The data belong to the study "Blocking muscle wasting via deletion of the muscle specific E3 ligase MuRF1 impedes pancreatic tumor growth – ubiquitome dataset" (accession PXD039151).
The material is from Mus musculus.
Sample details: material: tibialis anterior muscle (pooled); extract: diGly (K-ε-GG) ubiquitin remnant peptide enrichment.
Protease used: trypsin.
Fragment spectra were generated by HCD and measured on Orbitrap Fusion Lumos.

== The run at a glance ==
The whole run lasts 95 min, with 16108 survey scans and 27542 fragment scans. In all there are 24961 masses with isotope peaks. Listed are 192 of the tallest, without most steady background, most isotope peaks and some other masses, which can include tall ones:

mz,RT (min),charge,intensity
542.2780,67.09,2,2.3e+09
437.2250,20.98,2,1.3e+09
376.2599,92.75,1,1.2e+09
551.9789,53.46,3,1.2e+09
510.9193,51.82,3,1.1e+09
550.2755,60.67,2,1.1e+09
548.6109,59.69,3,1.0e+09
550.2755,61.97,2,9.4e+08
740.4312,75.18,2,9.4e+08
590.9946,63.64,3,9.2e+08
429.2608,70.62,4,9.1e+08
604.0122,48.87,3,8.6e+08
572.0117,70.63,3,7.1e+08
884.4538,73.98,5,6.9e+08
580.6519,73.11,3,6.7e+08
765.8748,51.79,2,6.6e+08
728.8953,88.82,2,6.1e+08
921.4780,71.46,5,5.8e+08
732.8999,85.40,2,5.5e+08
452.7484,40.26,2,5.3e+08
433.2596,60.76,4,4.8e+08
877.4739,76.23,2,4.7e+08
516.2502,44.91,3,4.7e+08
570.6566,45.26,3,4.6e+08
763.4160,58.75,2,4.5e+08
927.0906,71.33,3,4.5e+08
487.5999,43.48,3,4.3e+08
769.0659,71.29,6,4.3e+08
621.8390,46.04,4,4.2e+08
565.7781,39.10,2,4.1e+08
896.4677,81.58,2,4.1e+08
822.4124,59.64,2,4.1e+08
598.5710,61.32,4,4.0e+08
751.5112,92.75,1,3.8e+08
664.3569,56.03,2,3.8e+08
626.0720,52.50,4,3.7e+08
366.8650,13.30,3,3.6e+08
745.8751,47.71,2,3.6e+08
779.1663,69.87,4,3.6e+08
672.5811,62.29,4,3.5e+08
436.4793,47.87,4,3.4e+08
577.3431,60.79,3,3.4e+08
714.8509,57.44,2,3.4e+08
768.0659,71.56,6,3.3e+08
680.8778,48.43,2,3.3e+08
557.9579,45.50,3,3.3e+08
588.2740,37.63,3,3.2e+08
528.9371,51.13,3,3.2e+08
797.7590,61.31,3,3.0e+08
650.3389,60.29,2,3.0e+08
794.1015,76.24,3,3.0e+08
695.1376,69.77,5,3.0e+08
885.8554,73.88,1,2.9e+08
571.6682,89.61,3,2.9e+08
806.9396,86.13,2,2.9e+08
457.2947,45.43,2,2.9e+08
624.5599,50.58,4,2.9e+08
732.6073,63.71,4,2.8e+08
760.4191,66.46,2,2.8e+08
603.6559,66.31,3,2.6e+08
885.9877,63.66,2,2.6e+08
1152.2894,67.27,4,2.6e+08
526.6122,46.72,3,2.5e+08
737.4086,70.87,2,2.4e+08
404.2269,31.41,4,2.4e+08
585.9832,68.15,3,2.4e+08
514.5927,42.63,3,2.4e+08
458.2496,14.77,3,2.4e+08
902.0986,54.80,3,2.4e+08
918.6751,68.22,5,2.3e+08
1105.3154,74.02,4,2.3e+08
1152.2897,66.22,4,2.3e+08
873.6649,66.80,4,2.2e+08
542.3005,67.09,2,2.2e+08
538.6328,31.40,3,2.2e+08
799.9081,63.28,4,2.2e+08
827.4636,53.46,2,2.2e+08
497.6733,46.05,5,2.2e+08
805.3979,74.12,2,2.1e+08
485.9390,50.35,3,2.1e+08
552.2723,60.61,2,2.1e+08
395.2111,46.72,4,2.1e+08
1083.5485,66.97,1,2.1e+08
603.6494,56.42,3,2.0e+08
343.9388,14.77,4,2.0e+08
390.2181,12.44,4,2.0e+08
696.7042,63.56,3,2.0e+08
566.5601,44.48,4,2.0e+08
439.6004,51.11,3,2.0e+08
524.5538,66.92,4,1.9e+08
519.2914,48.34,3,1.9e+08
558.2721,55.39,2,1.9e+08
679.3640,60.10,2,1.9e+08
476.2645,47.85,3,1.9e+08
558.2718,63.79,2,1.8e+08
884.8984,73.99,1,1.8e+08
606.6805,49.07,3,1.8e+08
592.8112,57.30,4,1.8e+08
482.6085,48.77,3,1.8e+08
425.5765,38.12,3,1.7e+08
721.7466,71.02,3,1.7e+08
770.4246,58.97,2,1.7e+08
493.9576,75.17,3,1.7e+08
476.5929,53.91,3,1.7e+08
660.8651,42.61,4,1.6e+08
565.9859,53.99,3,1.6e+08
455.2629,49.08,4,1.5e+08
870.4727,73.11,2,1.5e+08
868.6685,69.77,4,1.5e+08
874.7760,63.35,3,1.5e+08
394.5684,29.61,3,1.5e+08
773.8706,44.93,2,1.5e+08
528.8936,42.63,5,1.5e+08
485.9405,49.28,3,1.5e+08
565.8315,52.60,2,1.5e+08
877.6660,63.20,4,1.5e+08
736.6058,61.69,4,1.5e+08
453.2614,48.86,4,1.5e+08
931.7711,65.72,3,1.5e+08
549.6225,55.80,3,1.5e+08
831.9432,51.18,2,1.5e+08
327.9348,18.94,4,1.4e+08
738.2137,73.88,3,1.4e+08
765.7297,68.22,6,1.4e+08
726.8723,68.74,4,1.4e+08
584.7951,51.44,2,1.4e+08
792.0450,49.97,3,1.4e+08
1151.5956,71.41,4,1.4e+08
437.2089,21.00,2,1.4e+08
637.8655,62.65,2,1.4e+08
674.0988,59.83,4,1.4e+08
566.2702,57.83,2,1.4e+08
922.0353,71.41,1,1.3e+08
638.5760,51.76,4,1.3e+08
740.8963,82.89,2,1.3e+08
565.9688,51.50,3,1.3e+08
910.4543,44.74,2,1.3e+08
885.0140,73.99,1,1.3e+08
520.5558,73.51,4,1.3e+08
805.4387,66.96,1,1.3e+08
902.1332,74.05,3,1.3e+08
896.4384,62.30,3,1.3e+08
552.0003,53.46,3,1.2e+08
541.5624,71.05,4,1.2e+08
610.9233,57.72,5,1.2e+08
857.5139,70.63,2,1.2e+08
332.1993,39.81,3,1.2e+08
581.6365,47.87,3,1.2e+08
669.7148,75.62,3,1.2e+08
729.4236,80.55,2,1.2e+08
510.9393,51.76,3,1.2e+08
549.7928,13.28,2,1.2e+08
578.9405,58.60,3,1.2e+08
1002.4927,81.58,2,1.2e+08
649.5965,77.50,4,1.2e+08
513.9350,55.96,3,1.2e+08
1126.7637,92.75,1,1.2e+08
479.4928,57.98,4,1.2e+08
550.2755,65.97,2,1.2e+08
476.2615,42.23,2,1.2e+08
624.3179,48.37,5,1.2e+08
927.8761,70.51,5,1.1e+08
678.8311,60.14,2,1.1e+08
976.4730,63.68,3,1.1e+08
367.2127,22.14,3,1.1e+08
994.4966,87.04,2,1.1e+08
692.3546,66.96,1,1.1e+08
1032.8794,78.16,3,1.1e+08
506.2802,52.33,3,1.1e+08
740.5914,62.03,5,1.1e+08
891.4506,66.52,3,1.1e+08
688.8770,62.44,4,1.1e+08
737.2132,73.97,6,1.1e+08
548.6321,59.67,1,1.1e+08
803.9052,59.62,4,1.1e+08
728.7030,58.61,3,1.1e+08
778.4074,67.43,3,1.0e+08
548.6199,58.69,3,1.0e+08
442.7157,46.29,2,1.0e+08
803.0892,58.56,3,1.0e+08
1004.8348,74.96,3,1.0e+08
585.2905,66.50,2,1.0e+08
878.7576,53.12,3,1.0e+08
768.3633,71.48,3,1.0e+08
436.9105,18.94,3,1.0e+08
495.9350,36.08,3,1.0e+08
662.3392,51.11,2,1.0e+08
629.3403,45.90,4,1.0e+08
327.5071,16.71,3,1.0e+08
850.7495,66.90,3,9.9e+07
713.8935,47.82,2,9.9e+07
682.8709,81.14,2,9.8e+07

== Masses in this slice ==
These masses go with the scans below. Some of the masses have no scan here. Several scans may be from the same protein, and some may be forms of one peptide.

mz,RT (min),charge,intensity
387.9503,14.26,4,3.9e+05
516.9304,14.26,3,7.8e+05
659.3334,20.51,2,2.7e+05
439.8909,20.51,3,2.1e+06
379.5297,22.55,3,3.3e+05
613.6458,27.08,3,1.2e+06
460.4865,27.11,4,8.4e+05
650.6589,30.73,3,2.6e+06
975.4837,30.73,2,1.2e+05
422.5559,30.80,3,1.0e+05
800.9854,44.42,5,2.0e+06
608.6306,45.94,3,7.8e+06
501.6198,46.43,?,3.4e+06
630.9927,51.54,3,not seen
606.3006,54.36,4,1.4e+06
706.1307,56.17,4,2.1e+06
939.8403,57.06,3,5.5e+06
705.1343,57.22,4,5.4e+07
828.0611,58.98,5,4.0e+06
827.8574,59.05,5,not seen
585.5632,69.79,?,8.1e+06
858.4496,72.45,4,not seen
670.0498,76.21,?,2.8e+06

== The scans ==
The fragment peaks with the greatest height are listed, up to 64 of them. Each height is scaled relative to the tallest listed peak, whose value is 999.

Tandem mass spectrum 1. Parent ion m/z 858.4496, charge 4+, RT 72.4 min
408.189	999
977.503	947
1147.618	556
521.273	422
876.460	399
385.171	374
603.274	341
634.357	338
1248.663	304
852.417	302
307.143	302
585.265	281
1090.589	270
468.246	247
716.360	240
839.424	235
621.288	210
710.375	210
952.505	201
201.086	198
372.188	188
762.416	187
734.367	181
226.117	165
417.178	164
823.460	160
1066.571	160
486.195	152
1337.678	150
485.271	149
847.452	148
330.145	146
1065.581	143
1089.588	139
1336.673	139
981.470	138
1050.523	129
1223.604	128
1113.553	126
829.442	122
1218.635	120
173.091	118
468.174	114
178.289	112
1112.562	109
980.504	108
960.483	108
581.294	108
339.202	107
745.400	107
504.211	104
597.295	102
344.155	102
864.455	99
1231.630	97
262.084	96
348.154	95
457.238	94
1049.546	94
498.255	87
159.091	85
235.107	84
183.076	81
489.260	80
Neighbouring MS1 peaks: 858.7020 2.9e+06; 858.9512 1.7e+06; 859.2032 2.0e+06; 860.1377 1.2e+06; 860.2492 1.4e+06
Peak annotations:
307.14: y2
408.19: y3
521.27: y4
634.36: y5
762.42: y6
876.46: y7
977.50: y8
489.26: y8++
1090.59: y9
1147.62: y10
1248.66: y11
201.09: b2
348.15: b3
621.29: b6
734.37: b7
847.45: b8
1089.59: b9
1218.64: b10
960.48: y8-NH3
1231.63: y11-NH3
864.46: y16-H2O++
1049.55: y19-H2O++
183.08: b2-H2O
330.15: b3-H2O
417.18: b4-H2O
504.21: b5-H2O
603.27: b6-H2O
716.36: b7-H2O
829.44: b8-H2O
173.09: a2
226.12: internal PQ
235.11: internal FS
262.08: internal TC(+57.02)
339.20: internal PQI
344.16: internal TNQ
372.19: internal K(+114.04)E
385.17: internal PTAD
457.24: internal ITNQ
468.25: internal EPQI
485.27: internal IK(+114.04)E
498.26: internal PTADL
597.30: internal K(+114.04)EPQ
Top candidate: EAFSSVIIK(+114.04)EPQIEPTADLTGITNQLITC(+57.02)K (0.99)

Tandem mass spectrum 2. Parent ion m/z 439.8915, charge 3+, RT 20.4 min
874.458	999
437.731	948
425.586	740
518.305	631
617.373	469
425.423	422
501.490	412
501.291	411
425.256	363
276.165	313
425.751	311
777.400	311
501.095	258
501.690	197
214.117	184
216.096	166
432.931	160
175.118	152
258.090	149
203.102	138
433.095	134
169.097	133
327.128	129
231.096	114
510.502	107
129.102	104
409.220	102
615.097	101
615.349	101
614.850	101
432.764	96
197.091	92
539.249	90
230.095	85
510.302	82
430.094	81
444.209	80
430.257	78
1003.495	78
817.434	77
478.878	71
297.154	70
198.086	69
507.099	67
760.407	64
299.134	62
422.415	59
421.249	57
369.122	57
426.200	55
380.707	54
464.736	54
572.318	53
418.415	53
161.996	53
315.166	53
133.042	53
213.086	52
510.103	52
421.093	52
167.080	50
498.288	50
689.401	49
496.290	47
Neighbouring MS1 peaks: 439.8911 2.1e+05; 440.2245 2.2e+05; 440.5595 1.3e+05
Peak annotations:
175.12: y1
276.17: y2
518.31: y3
617.37: y4
777.40: y5
874.46: y6
437.73: y6++
1003.50: y7
214.12: b2
315.17: b3
444.21: b4
197.09: b2-NH3
297.15: b3-H2O
426.20: b4-H2O
198.09: internal NT-H2O
203.10: internal TE-CO
213.09: internal TE-H2O
216.10: internal NT
230.10: internal PC(+57.02)-CO
231.10: internal TE
258.09: internal PC(+57.02)
133.04: imm. C(cam)
Top candidate: VNTEPC(+57.02)VK(+114.04)TR (0.99)

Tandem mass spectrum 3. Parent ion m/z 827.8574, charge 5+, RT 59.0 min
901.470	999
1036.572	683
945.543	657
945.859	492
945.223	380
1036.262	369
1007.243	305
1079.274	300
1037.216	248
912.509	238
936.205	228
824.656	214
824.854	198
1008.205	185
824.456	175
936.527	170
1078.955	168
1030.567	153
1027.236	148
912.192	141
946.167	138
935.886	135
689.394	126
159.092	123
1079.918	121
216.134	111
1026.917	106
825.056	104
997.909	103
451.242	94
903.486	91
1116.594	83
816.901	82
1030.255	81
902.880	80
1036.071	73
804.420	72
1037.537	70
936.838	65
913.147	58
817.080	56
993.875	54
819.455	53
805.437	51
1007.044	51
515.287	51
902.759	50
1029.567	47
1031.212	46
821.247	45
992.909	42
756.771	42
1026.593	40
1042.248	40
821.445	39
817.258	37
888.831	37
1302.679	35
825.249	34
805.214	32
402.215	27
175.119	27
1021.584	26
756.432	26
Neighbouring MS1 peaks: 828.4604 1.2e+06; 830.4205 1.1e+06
Peak annotations:
175.12: y1
689.39: y6
804.42: y7
901.47: y8
451.24: y8++
1029.57: y9
515.29: y9++
1116.59: y10
1302.68: y11
756.43: b20+++
912.19: b25+++
824.46: parent-NH3^5
402.22: internal WSK
159.09: imm. W
756.77: b20+++ isotope
824.66: parent-NH3^5 isotope
824.85: parent-NH3^5 2nd isotope
825.06: parent-NH3^5 3rd isotope
Top candidate: QTHIVRAGVSIRLFIAYQGRPTPTAVWSKPDSNLSIR (0.90)

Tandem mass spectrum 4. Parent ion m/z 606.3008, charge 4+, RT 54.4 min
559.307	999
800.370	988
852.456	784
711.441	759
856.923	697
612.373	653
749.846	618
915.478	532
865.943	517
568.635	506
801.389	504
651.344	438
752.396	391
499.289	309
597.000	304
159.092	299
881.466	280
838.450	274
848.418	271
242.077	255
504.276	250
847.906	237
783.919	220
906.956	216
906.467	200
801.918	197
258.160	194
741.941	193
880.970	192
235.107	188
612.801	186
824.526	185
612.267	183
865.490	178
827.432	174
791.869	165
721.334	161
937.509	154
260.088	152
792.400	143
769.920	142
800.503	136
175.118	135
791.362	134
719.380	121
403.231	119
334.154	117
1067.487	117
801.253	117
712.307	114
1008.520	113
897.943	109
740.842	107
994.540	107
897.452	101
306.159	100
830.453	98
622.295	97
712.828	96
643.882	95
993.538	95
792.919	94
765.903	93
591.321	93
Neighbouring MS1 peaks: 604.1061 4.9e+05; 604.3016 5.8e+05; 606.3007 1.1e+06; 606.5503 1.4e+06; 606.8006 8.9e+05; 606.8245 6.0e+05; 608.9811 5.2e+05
Peak annotations:
175.12: y1
403.23: y3
504.28: y4
651.34: y5
752.40: y6
993.54: y8
765.90: y12++
865.94: y14++
915.48: y15++
1008.52: y16++
260.09: b3
792.92: y13-NH3++
906.47: y15-H2O++
906.96: y15-NH3++
242.08: b3-H2O
159.09: imm. W
994.54: y8 isotope
Top candidate: GSDFWVEAGHTK(+114.04)QLTFTVER (0.99)

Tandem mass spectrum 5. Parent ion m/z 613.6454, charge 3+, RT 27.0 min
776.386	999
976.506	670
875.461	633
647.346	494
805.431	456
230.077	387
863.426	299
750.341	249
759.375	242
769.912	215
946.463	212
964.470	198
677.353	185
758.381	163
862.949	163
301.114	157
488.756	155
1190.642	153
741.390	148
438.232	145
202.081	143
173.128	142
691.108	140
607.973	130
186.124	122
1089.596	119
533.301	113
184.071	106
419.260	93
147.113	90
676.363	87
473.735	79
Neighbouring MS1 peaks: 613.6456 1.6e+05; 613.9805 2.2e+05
Peak annotations:
147.11: y1
419.26: y4
533.30: y5
647.35: y6
776.39: y7
875.46: y8
438.23: y8++
976.51: y9
488.76: y9++
1089.60: y10
1190.64: y11
677.35: y12++
769.91: y14++
805.43: y15++
862.95: y16++
230.08: b2
301.11: b3
750.34: b7
863.43: b8
964.47: b9
758.38: y7-H2O
946.46: b9-H2O
473.74: b9-H2O++
202.08: a2
607.97: parent-NH3+++
186.12: internal GK
Top candidate: NDAGKYTLTVENNSGKK (0.99)

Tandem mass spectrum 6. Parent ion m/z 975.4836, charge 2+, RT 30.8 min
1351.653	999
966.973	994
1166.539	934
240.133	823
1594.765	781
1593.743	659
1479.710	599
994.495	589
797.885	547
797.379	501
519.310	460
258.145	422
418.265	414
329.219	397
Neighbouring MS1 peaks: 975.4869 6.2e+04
Peak annotations:
418.27: y4
519.31: y5
994.50: y9
1166.54: y11
1351.65: y13
1479.71: y15
1593.74: y16
797.38: y16++
258.15: b3
240.13: b3-H2O
966.97: parent-NH3++
797.89: y16++ isotope
Top candidate: VSAVNGAGKGDSC(+57.02)EVTGTIK (0.90)

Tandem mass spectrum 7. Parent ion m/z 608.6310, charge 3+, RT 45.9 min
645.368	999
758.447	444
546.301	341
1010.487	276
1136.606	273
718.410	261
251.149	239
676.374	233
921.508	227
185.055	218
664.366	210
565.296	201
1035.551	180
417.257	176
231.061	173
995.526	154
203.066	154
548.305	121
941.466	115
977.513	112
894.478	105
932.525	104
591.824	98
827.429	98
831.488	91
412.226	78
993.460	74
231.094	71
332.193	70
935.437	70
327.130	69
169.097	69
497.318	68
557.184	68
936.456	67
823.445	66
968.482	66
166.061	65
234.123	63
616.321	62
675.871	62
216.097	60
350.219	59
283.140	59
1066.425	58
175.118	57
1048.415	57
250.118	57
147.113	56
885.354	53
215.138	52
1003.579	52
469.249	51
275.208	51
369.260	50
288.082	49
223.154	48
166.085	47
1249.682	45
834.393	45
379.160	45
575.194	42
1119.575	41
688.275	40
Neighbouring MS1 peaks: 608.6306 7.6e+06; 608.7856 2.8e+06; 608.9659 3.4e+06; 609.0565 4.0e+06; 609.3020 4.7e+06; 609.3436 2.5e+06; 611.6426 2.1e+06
Peak annotations:
175.12: y1
417.26: y2
546.30: y3
645.37: y4
758.45: y5
921.51: y6
1035.55: y7
1136.61: y8
1249.68: y9
231.06: b2
288.08: b3
575.19: b6
688.28: b7
1066.43: b10
1119.58: y8-NH3
557.18: b6-H2O
885.35: b9-H2O
1048.42: b10-H2O
203.07: a2
215.14: internal IT
216.10: internal TN
379.16: internal TNY
Top candidate: DDGGTEITNYIVEK(+114.04)R (0.99)

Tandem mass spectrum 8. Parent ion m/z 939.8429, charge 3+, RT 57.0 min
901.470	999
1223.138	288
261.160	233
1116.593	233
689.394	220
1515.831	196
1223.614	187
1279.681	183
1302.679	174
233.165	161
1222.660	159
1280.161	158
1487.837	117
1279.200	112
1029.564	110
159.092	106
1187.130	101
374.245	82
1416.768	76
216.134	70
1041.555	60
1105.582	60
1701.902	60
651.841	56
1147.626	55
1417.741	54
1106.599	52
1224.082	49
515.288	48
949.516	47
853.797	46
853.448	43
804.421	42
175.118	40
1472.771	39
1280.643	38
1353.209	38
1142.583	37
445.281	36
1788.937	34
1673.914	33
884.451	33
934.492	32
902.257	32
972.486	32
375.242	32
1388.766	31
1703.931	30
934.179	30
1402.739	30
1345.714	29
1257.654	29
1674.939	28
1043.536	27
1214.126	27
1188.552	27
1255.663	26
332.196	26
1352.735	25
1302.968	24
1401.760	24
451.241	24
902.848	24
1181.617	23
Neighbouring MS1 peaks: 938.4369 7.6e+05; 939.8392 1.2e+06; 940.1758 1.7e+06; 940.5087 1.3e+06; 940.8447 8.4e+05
Compared with scan 3, the neutral mass is about 1317.74 Da lighter. Recurring here: that scan's y6, y7, y8, y8++, y9, y9++, y10 and y11.
Peak annotations:
175.12: y1
375.24: y3
689.39: y6
804.42: y7
901.47: y8
451.24: y8++
1029.56: y9
515.29: y9++
1116.59: y10
1302.68: y11
651.84: y11++
1401.76: y12
1472.77: y13
1041.56: y19++
1105.58: y20++
1187.13: y21++
1222.66: y22++
1279.20: y23++
1352.74: y24++
261.16: b2
374.25: b3
445.28: b4
949.52: b8
1147.63: b10
1345.71: b12
1416.77: b13
1515.83: b14
1701.90: b15
1788.94: b16
884.45: y8-NH3
1214.13: y22-NH3++
233.17: a2
1388.77: a13
1487.84: a14
1673.91: a15
934.18: parent-NH3+++
216.13: internal SK
332.20: internal FIA
159.09: imm. W
Top candidate: LFIAYQGRPTPTAVWSKPDSNLSIR (0.99)

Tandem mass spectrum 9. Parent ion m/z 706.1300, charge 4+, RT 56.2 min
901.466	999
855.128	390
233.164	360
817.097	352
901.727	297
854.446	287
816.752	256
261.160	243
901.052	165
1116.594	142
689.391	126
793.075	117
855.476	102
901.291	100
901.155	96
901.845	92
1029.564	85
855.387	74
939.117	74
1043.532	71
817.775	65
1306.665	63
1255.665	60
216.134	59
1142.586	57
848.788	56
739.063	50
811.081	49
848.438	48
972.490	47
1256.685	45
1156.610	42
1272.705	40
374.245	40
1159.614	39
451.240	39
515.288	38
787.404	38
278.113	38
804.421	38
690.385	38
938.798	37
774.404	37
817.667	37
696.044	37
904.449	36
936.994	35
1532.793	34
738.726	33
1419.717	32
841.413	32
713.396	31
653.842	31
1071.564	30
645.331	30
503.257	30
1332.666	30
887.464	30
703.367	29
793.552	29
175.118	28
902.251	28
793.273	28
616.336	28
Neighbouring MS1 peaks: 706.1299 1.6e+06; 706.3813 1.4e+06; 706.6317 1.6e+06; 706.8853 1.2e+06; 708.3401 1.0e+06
Relative to scan 8, this peptide measures about 3.98 Da heavier. The peaks in common include that scan's y1, y6, y7, y8, y8++, y9, y9++ and y10. Moved by the same mass, divided by the ion's charge: that scan's y11 to 1306.67, y11++ to 653.84.
Peak annotations:
175.12: y1
689.39: y6
804.42: y7
901.47: y8
451.24: y8++
1029.56: y9
515.29: y9++
1116.59: y10
1306.67: y11
653.84: y11++
703.37: y12++
936.99: y17++
696.04: y19+++
738.73: y20+++
793.08: y21+++
816.75: y22+++
854.45: y23+++
261.16: b2
374.25: b3
787.40: y7-NH3
645.33: y11-NH3++
233.16: a2
216.13: internal SK
278.11: internal W(+3.99)S
503.26: internal W(+3.99)SKP
739.06: y20+++ isotope
Top candidate: LFIAYQGRPTPTAVW(+3.99)SKPDSNLSIR (0.90)

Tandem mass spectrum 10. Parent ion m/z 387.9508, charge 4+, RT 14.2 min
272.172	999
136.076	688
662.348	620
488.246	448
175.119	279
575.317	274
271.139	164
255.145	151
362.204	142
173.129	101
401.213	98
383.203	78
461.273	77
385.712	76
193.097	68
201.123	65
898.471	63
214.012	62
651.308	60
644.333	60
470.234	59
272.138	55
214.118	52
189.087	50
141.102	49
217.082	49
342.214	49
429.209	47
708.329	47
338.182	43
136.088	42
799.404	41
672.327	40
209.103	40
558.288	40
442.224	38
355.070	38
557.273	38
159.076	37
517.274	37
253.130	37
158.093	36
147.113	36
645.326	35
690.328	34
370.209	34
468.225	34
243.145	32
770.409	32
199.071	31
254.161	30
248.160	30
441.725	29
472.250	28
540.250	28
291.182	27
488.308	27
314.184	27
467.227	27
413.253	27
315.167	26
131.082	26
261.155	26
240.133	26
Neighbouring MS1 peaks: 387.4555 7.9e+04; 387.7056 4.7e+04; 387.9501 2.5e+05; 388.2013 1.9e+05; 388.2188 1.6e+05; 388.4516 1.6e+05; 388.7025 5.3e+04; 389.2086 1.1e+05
Peak annotations:
175.12: y1
272.17: y2
401.21: y3
488.25: y4
651.31: y5
708.33: y6
342.21: b2
413.25: b3
770.41: b6
385.71: b6++
898.47: b8
158.09: y1-NH3
254.16: y2-H2O
255.15: y2-NH3
383.20: y3-H2O
470.23: y4-H2O
690.33: y6-H2O
189.09: internal SE-CO
199.07: internal SE-H2O
217.08: internal SE
243.15: internal KN
314.18: internal K(+114.04)A
429.21: internal AKND
136.08: imm. Y
Top candidate: VK(+114.04)AKNDAGYSEPR (0.95)
Looks chimeric with: LSNVGGTK, charge 2, m/z 388.22; its peaks: y1 147.11, b2 201.12, y2 248.16, b3 315.17, y4 362.20, y5 461.27, y6 575.32, y7 662.35

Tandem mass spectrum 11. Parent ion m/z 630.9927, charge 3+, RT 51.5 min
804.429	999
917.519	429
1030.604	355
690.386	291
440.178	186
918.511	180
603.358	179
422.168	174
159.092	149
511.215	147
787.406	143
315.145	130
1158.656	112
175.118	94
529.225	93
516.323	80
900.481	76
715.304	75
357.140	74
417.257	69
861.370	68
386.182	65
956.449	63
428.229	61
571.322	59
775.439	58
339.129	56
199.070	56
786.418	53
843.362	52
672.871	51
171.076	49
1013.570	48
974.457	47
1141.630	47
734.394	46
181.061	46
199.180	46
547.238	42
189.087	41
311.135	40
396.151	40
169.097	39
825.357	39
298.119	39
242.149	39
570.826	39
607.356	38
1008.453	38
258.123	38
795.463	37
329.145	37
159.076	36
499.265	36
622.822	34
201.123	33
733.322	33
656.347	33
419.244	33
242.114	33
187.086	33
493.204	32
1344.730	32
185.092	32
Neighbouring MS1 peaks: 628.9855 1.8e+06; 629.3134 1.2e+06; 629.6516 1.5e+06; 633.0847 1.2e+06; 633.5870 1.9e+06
Peak annotations:
175.12: y1
417.26: y2
516.32: y3
603.36: y4
690.39: y5
804.43: y6
917.52: y7
1030.60: y8
1158.66: y9
1344.73: y10
672.87: y10++
547.24: b6
733.32: b7
861.37: b8
974.46: b9
786.42: y6-H2O
787.41: y6-NH3
900.48: y7-NH3
1013.57: y8-NH3
1141.63: y9-NH3
570.83: y9-H2O++
571.32: y9-NH3++
199.07: b2-H2O
357.14: b4-H2O
529.23: b6-H2O
715.30: b7-H2O
843.36: b8-H2O
956.45: b9-H2O
189.09: a2
159.08: internal GT
242.15: internal QL
258.12: internal AW
315.15: internal WQ
386.18: internal AWQ
428.23: internal WQL
499.27: internal AWQL
159.09: imm. W
Top candidate: ESGTTAWQLINSSVK(+114.04)R (0.99)

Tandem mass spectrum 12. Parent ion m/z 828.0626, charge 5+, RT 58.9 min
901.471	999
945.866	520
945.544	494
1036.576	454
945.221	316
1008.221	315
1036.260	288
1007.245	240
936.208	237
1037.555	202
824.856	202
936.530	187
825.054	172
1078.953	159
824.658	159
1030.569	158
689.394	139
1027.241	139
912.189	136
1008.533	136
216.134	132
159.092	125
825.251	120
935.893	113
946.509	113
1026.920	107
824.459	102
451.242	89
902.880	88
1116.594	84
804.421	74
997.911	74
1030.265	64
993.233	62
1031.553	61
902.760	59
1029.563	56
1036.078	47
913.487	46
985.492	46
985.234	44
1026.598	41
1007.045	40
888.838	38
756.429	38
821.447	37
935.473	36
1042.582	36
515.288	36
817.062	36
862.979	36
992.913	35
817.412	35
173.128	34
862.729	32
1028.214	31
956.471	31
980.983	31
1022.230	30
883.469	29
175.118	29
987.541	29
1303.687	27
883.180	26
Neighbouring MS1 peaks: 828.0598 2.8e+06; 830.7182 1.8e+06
Peak annotations:
175.12: y1
689.39: y6
804.42: y7
901.47: y8
451.24: y8++
1029.56: y9
515.29: y9++
1116.59: y10
756.43: b20+++
912.19: b25+++
945.22: b26+++
1007.25: b27+++
1036.26: b28+++
1078.95: b29+++
883.47: y8-H2O
945.54: b9-NH3
824.46: parent-NH3^5
216.13: internal SK
159.09: imm. W
824.66: parent-NH3^5 isotope
824.86: parent-NH3^5 2nd isotope
825.05: parent-NH3^5 3rd isotope
1030.57: y9 isotope
Top candidate: QTHIVRAGVSIRLFIAYQGRPTPTAVWSKPDSNLSIR picked at isotope +1 (0.90)

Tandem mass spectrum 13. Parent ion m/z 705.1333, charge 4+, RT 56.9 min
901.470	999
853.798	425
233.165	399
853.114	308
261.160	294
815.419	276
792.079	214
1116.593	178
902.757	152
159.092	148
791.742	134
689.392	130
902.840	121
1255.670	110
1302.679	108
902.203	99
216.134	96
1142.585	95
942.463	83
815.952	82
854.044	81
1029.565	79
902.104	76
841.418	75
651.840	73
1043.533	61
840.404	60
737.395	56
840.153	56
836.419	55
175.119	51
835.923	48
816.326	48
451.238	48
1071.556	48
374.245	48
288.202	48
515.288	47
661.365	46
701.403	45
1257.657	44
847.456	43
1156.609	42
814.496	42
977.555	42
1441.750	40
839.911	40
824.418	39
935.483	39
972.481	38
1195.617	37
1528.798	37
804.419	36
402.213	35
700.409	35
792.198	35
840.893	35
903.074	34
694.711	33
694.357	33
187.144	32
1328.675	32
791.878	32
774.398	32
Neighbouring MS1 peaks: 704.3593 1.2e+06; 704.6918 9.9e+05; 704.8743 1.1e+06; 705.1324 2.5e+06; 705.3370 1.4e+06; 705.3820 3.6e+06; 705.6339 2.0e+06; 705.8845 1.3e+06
Same neutral mass as scan 8, at another charge and at about the same time. The peaks in common include that scan's y7, y8, y8++, y9, y9++, y10, y11 and y11++.
Peak annotations:
175.12: y1
288.20: y2
689.39: y6
804.42: y7
901.47: y8
451.24: y8++
1029.57: y9
515.29: y9++
1116.59: y10
1302.68: y11
651.84: y11++
694.71: y19+++
737.40: y20+++
791.74: y21+++
815.42: y22+++
853.11: y23+++
261.16: b2
374.25: b3
1328.68: b12-NH3
1156.61: b21-H2O++
233.17: a2
216.13: internal SK
402.21: internal WSK
159.09: imm. W
792.08: y21+++ isotope
Top candidate: LFIAYQGRPTPTAVWSKPDSNLSIR (0.99)

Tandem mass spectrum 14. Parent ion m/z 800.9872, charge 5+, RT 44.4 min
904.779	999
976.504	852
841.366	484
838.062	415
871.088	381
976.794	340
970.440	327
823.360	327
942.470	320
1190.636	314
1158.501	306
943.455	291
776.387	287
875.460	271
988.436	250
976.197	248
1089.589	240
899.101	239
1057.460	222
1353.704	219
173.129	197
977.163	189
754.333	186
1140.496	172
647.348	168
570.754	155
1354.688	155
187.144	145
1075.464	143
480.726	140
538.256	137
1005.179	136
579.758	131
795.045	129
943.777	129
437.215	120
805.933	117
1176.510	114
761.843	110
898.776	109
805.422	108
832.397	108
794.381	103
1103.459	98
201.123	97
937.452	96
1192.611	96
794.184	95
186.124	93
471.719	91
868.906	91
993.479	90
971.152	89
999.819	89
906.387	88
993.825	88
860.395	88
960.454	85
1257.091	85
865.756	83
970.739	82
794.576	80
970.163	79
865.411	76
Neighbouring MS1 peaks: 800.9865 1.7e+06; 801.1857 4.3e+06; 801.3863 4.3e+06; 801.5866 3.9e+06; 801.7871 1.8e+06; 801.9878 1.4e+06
Against scan 5, the neutral mass is about 2161.99 Da heavier. Recurring here: scan 5's y6, y7, y8, y9, y10, y11 and y15++.
Peak annotations:
647.35: y6
776.39: y7
875.46: y8
976.50: y9
1089.59: y10
1190.64: y11
1353.70: y12
805.42: y15++
795.05: y21+++
838.06: y22+++
871.09: y23+++
904.78: y24+++
942.47: y25+++
1005.18: y27+++
437.22: b4
538.26: b5
754.33: b7
841.37: b8
988.44: b9
1075.46: b10
1176.51: b11
823.36: b8-H2O
970.44: b9-H2O
1057.46: b10-H2O
1158.50: b11-H2O
579.76: b11-H2O++
173.13: internal TV-CO
186.12: internal GK
201.12: internal TV
Top candidate: ADIHTTDSFSTLTVENC(+57.02)NRNDAGKYTLTVENNSGKK (0.99)

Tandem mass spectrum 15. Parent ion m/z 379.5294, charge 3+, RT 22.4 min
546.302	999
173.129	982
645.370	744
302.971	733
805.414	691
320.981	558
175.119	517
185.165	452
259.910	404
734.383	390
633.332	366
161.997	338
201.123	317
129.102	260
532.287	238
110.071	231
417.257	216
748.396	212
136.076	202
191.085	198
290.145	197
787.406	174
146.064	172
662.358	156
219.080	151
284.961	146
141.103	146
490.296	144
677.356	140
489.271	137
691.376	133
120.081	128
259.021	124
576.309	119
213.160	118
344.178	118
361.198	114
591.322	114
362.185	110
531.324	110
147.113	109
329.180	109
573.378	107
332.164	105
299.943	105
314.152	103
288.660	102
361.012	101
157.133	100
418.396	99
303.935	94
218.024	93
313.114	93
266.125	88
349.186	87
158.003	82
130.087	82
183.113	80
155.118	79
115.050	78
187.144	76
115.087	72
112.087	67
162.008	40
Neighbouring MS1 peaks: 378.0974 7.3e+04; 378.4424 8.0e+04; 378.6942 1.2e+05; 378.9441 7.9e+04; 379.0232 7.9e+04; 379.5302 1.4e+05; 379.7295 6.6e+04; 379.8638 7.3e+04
Peak annotations:
175.12: y1
290.15: y2
532.29: y3
633.33: y4
734.38: y5
805.41: y6
219.08: b2
332.16: b3
787.41: y6-H2O
314.15: b3-H2O
191.09: a2
112.09: imm. R-NH3
Top candidate: MSIATTK(+114.04)DR (0.98)

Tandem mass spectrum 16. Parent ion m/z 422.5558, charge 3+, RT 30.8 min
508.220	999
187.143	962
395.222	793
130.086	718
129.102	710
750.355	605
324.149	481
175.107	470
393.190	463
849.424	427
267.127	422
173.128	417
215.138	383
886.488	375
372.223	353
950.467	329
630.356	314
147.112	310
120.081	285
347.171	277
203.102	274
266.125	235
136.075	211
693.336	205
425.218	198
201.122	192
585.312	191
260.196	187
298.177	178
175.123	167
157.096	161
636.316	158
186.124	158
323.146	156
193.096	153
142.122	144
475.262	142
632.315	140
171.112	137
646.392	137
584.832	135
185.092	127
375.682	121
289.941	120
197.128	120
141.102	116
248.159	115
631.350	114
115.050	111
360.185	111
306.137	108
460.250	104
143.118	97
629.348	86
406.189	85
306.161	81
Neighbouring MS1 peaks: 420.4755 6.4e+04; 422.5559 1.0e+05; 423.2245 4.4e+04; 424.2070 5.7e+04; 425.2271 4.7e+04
Peak annotations:
306.16: y2
393.19: y3
508.22: y4
750.36: y5
375.68: y5++
849.42: y6
425.22: y6++
950.47: y7
203.10: b2
185.09: b2-H2O
298.18: b3-H2O
175.11: a2
Top candidate: TTLTVK(+114.04)DSMR (0.99)

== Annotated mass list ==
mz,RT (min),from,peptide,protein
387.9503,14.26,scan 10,VK(+114.04)AKNDAGYSEPR,Ttn
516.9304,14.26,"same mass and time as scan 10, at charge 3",VK(+114.04)AKNDAGYSEPR,Ttn
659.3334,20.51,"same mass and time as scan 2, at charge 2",VNTEPC(+57.02)VK(+114.04)TR,Ttn
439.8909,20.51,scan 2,VNTEPC(+57.02)VK(+114.04)TR,Ttn
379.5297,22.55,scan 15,MSIATTK(+114.04)DR,Ttn
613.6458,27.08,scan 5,NDAGKYTLTVENNSGKK,Ttn
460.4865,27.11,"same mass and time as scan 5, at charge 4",NDAGKYTLTVENNSGKK,Ttn
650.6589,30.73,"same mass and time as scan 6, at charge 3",VSAVNGAGKGDSC(+57.02)EVTGTIK,Ttn
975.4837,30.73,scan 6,VSAVNGAGKGDSC(+57.02)EVTGTIK,Ttn
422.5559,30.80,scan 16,TTLTVK(+114.04)DSMR,Ttn
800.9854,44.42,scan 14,ADIHTTDSFSTLTVENC(+57.02)NRNDAGKYTLTVENNSGKK,Ttn
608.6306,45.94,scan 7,DDGGTEITNYIVEK(+114.04)R,Ttn
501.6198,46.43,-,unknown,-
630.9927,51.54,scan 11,ESGTTAWQLINSSVK(+114.04)R,Ttn
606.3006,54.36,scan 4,GSDFWVEAGHTK(+114.04)QLTFTVER,Ttn
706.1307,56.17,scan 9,LFIAYQGRPTPTAVW(+3.99)SKPDSNLSIR,Ttn
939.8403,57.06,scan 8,LFIAYQGRPTPTAVWSKPDSNLSIR,Ttn
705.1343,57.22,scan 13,LFIAYQGRPTPTAVWSKPDSNLSIR,Ttn
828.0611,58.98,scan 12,QTHIVRAGVSIRLFIAYQGRPTPTAVWSKPDSNLSIR picked at isotope +1,Ttn
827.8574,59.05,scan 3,QTHIVRAGVSIRLFIAYQGRPTPTAVWSKPDSNLSIR,Ttn
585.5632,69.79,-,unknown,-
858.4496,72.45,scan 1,EAFSSVIIK(+114.04)EPQIEPTADLTGITNQLITC(+57.02)K,Ttn
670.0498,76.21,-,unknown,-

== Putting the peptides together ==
- Scans 1, 2, 3, 4, 5, 6, 7, 8, 9, 10, 11, 12, 13, 14, 15 and 16: 13 peptides of Titin (Ttn, A2ASS6). These scans cover residues 30092-30101, 30117-30136, 30154-30226, 30377-30396, 30407-30449, 30483-30501 and 30556-30586 of its 35213 residues.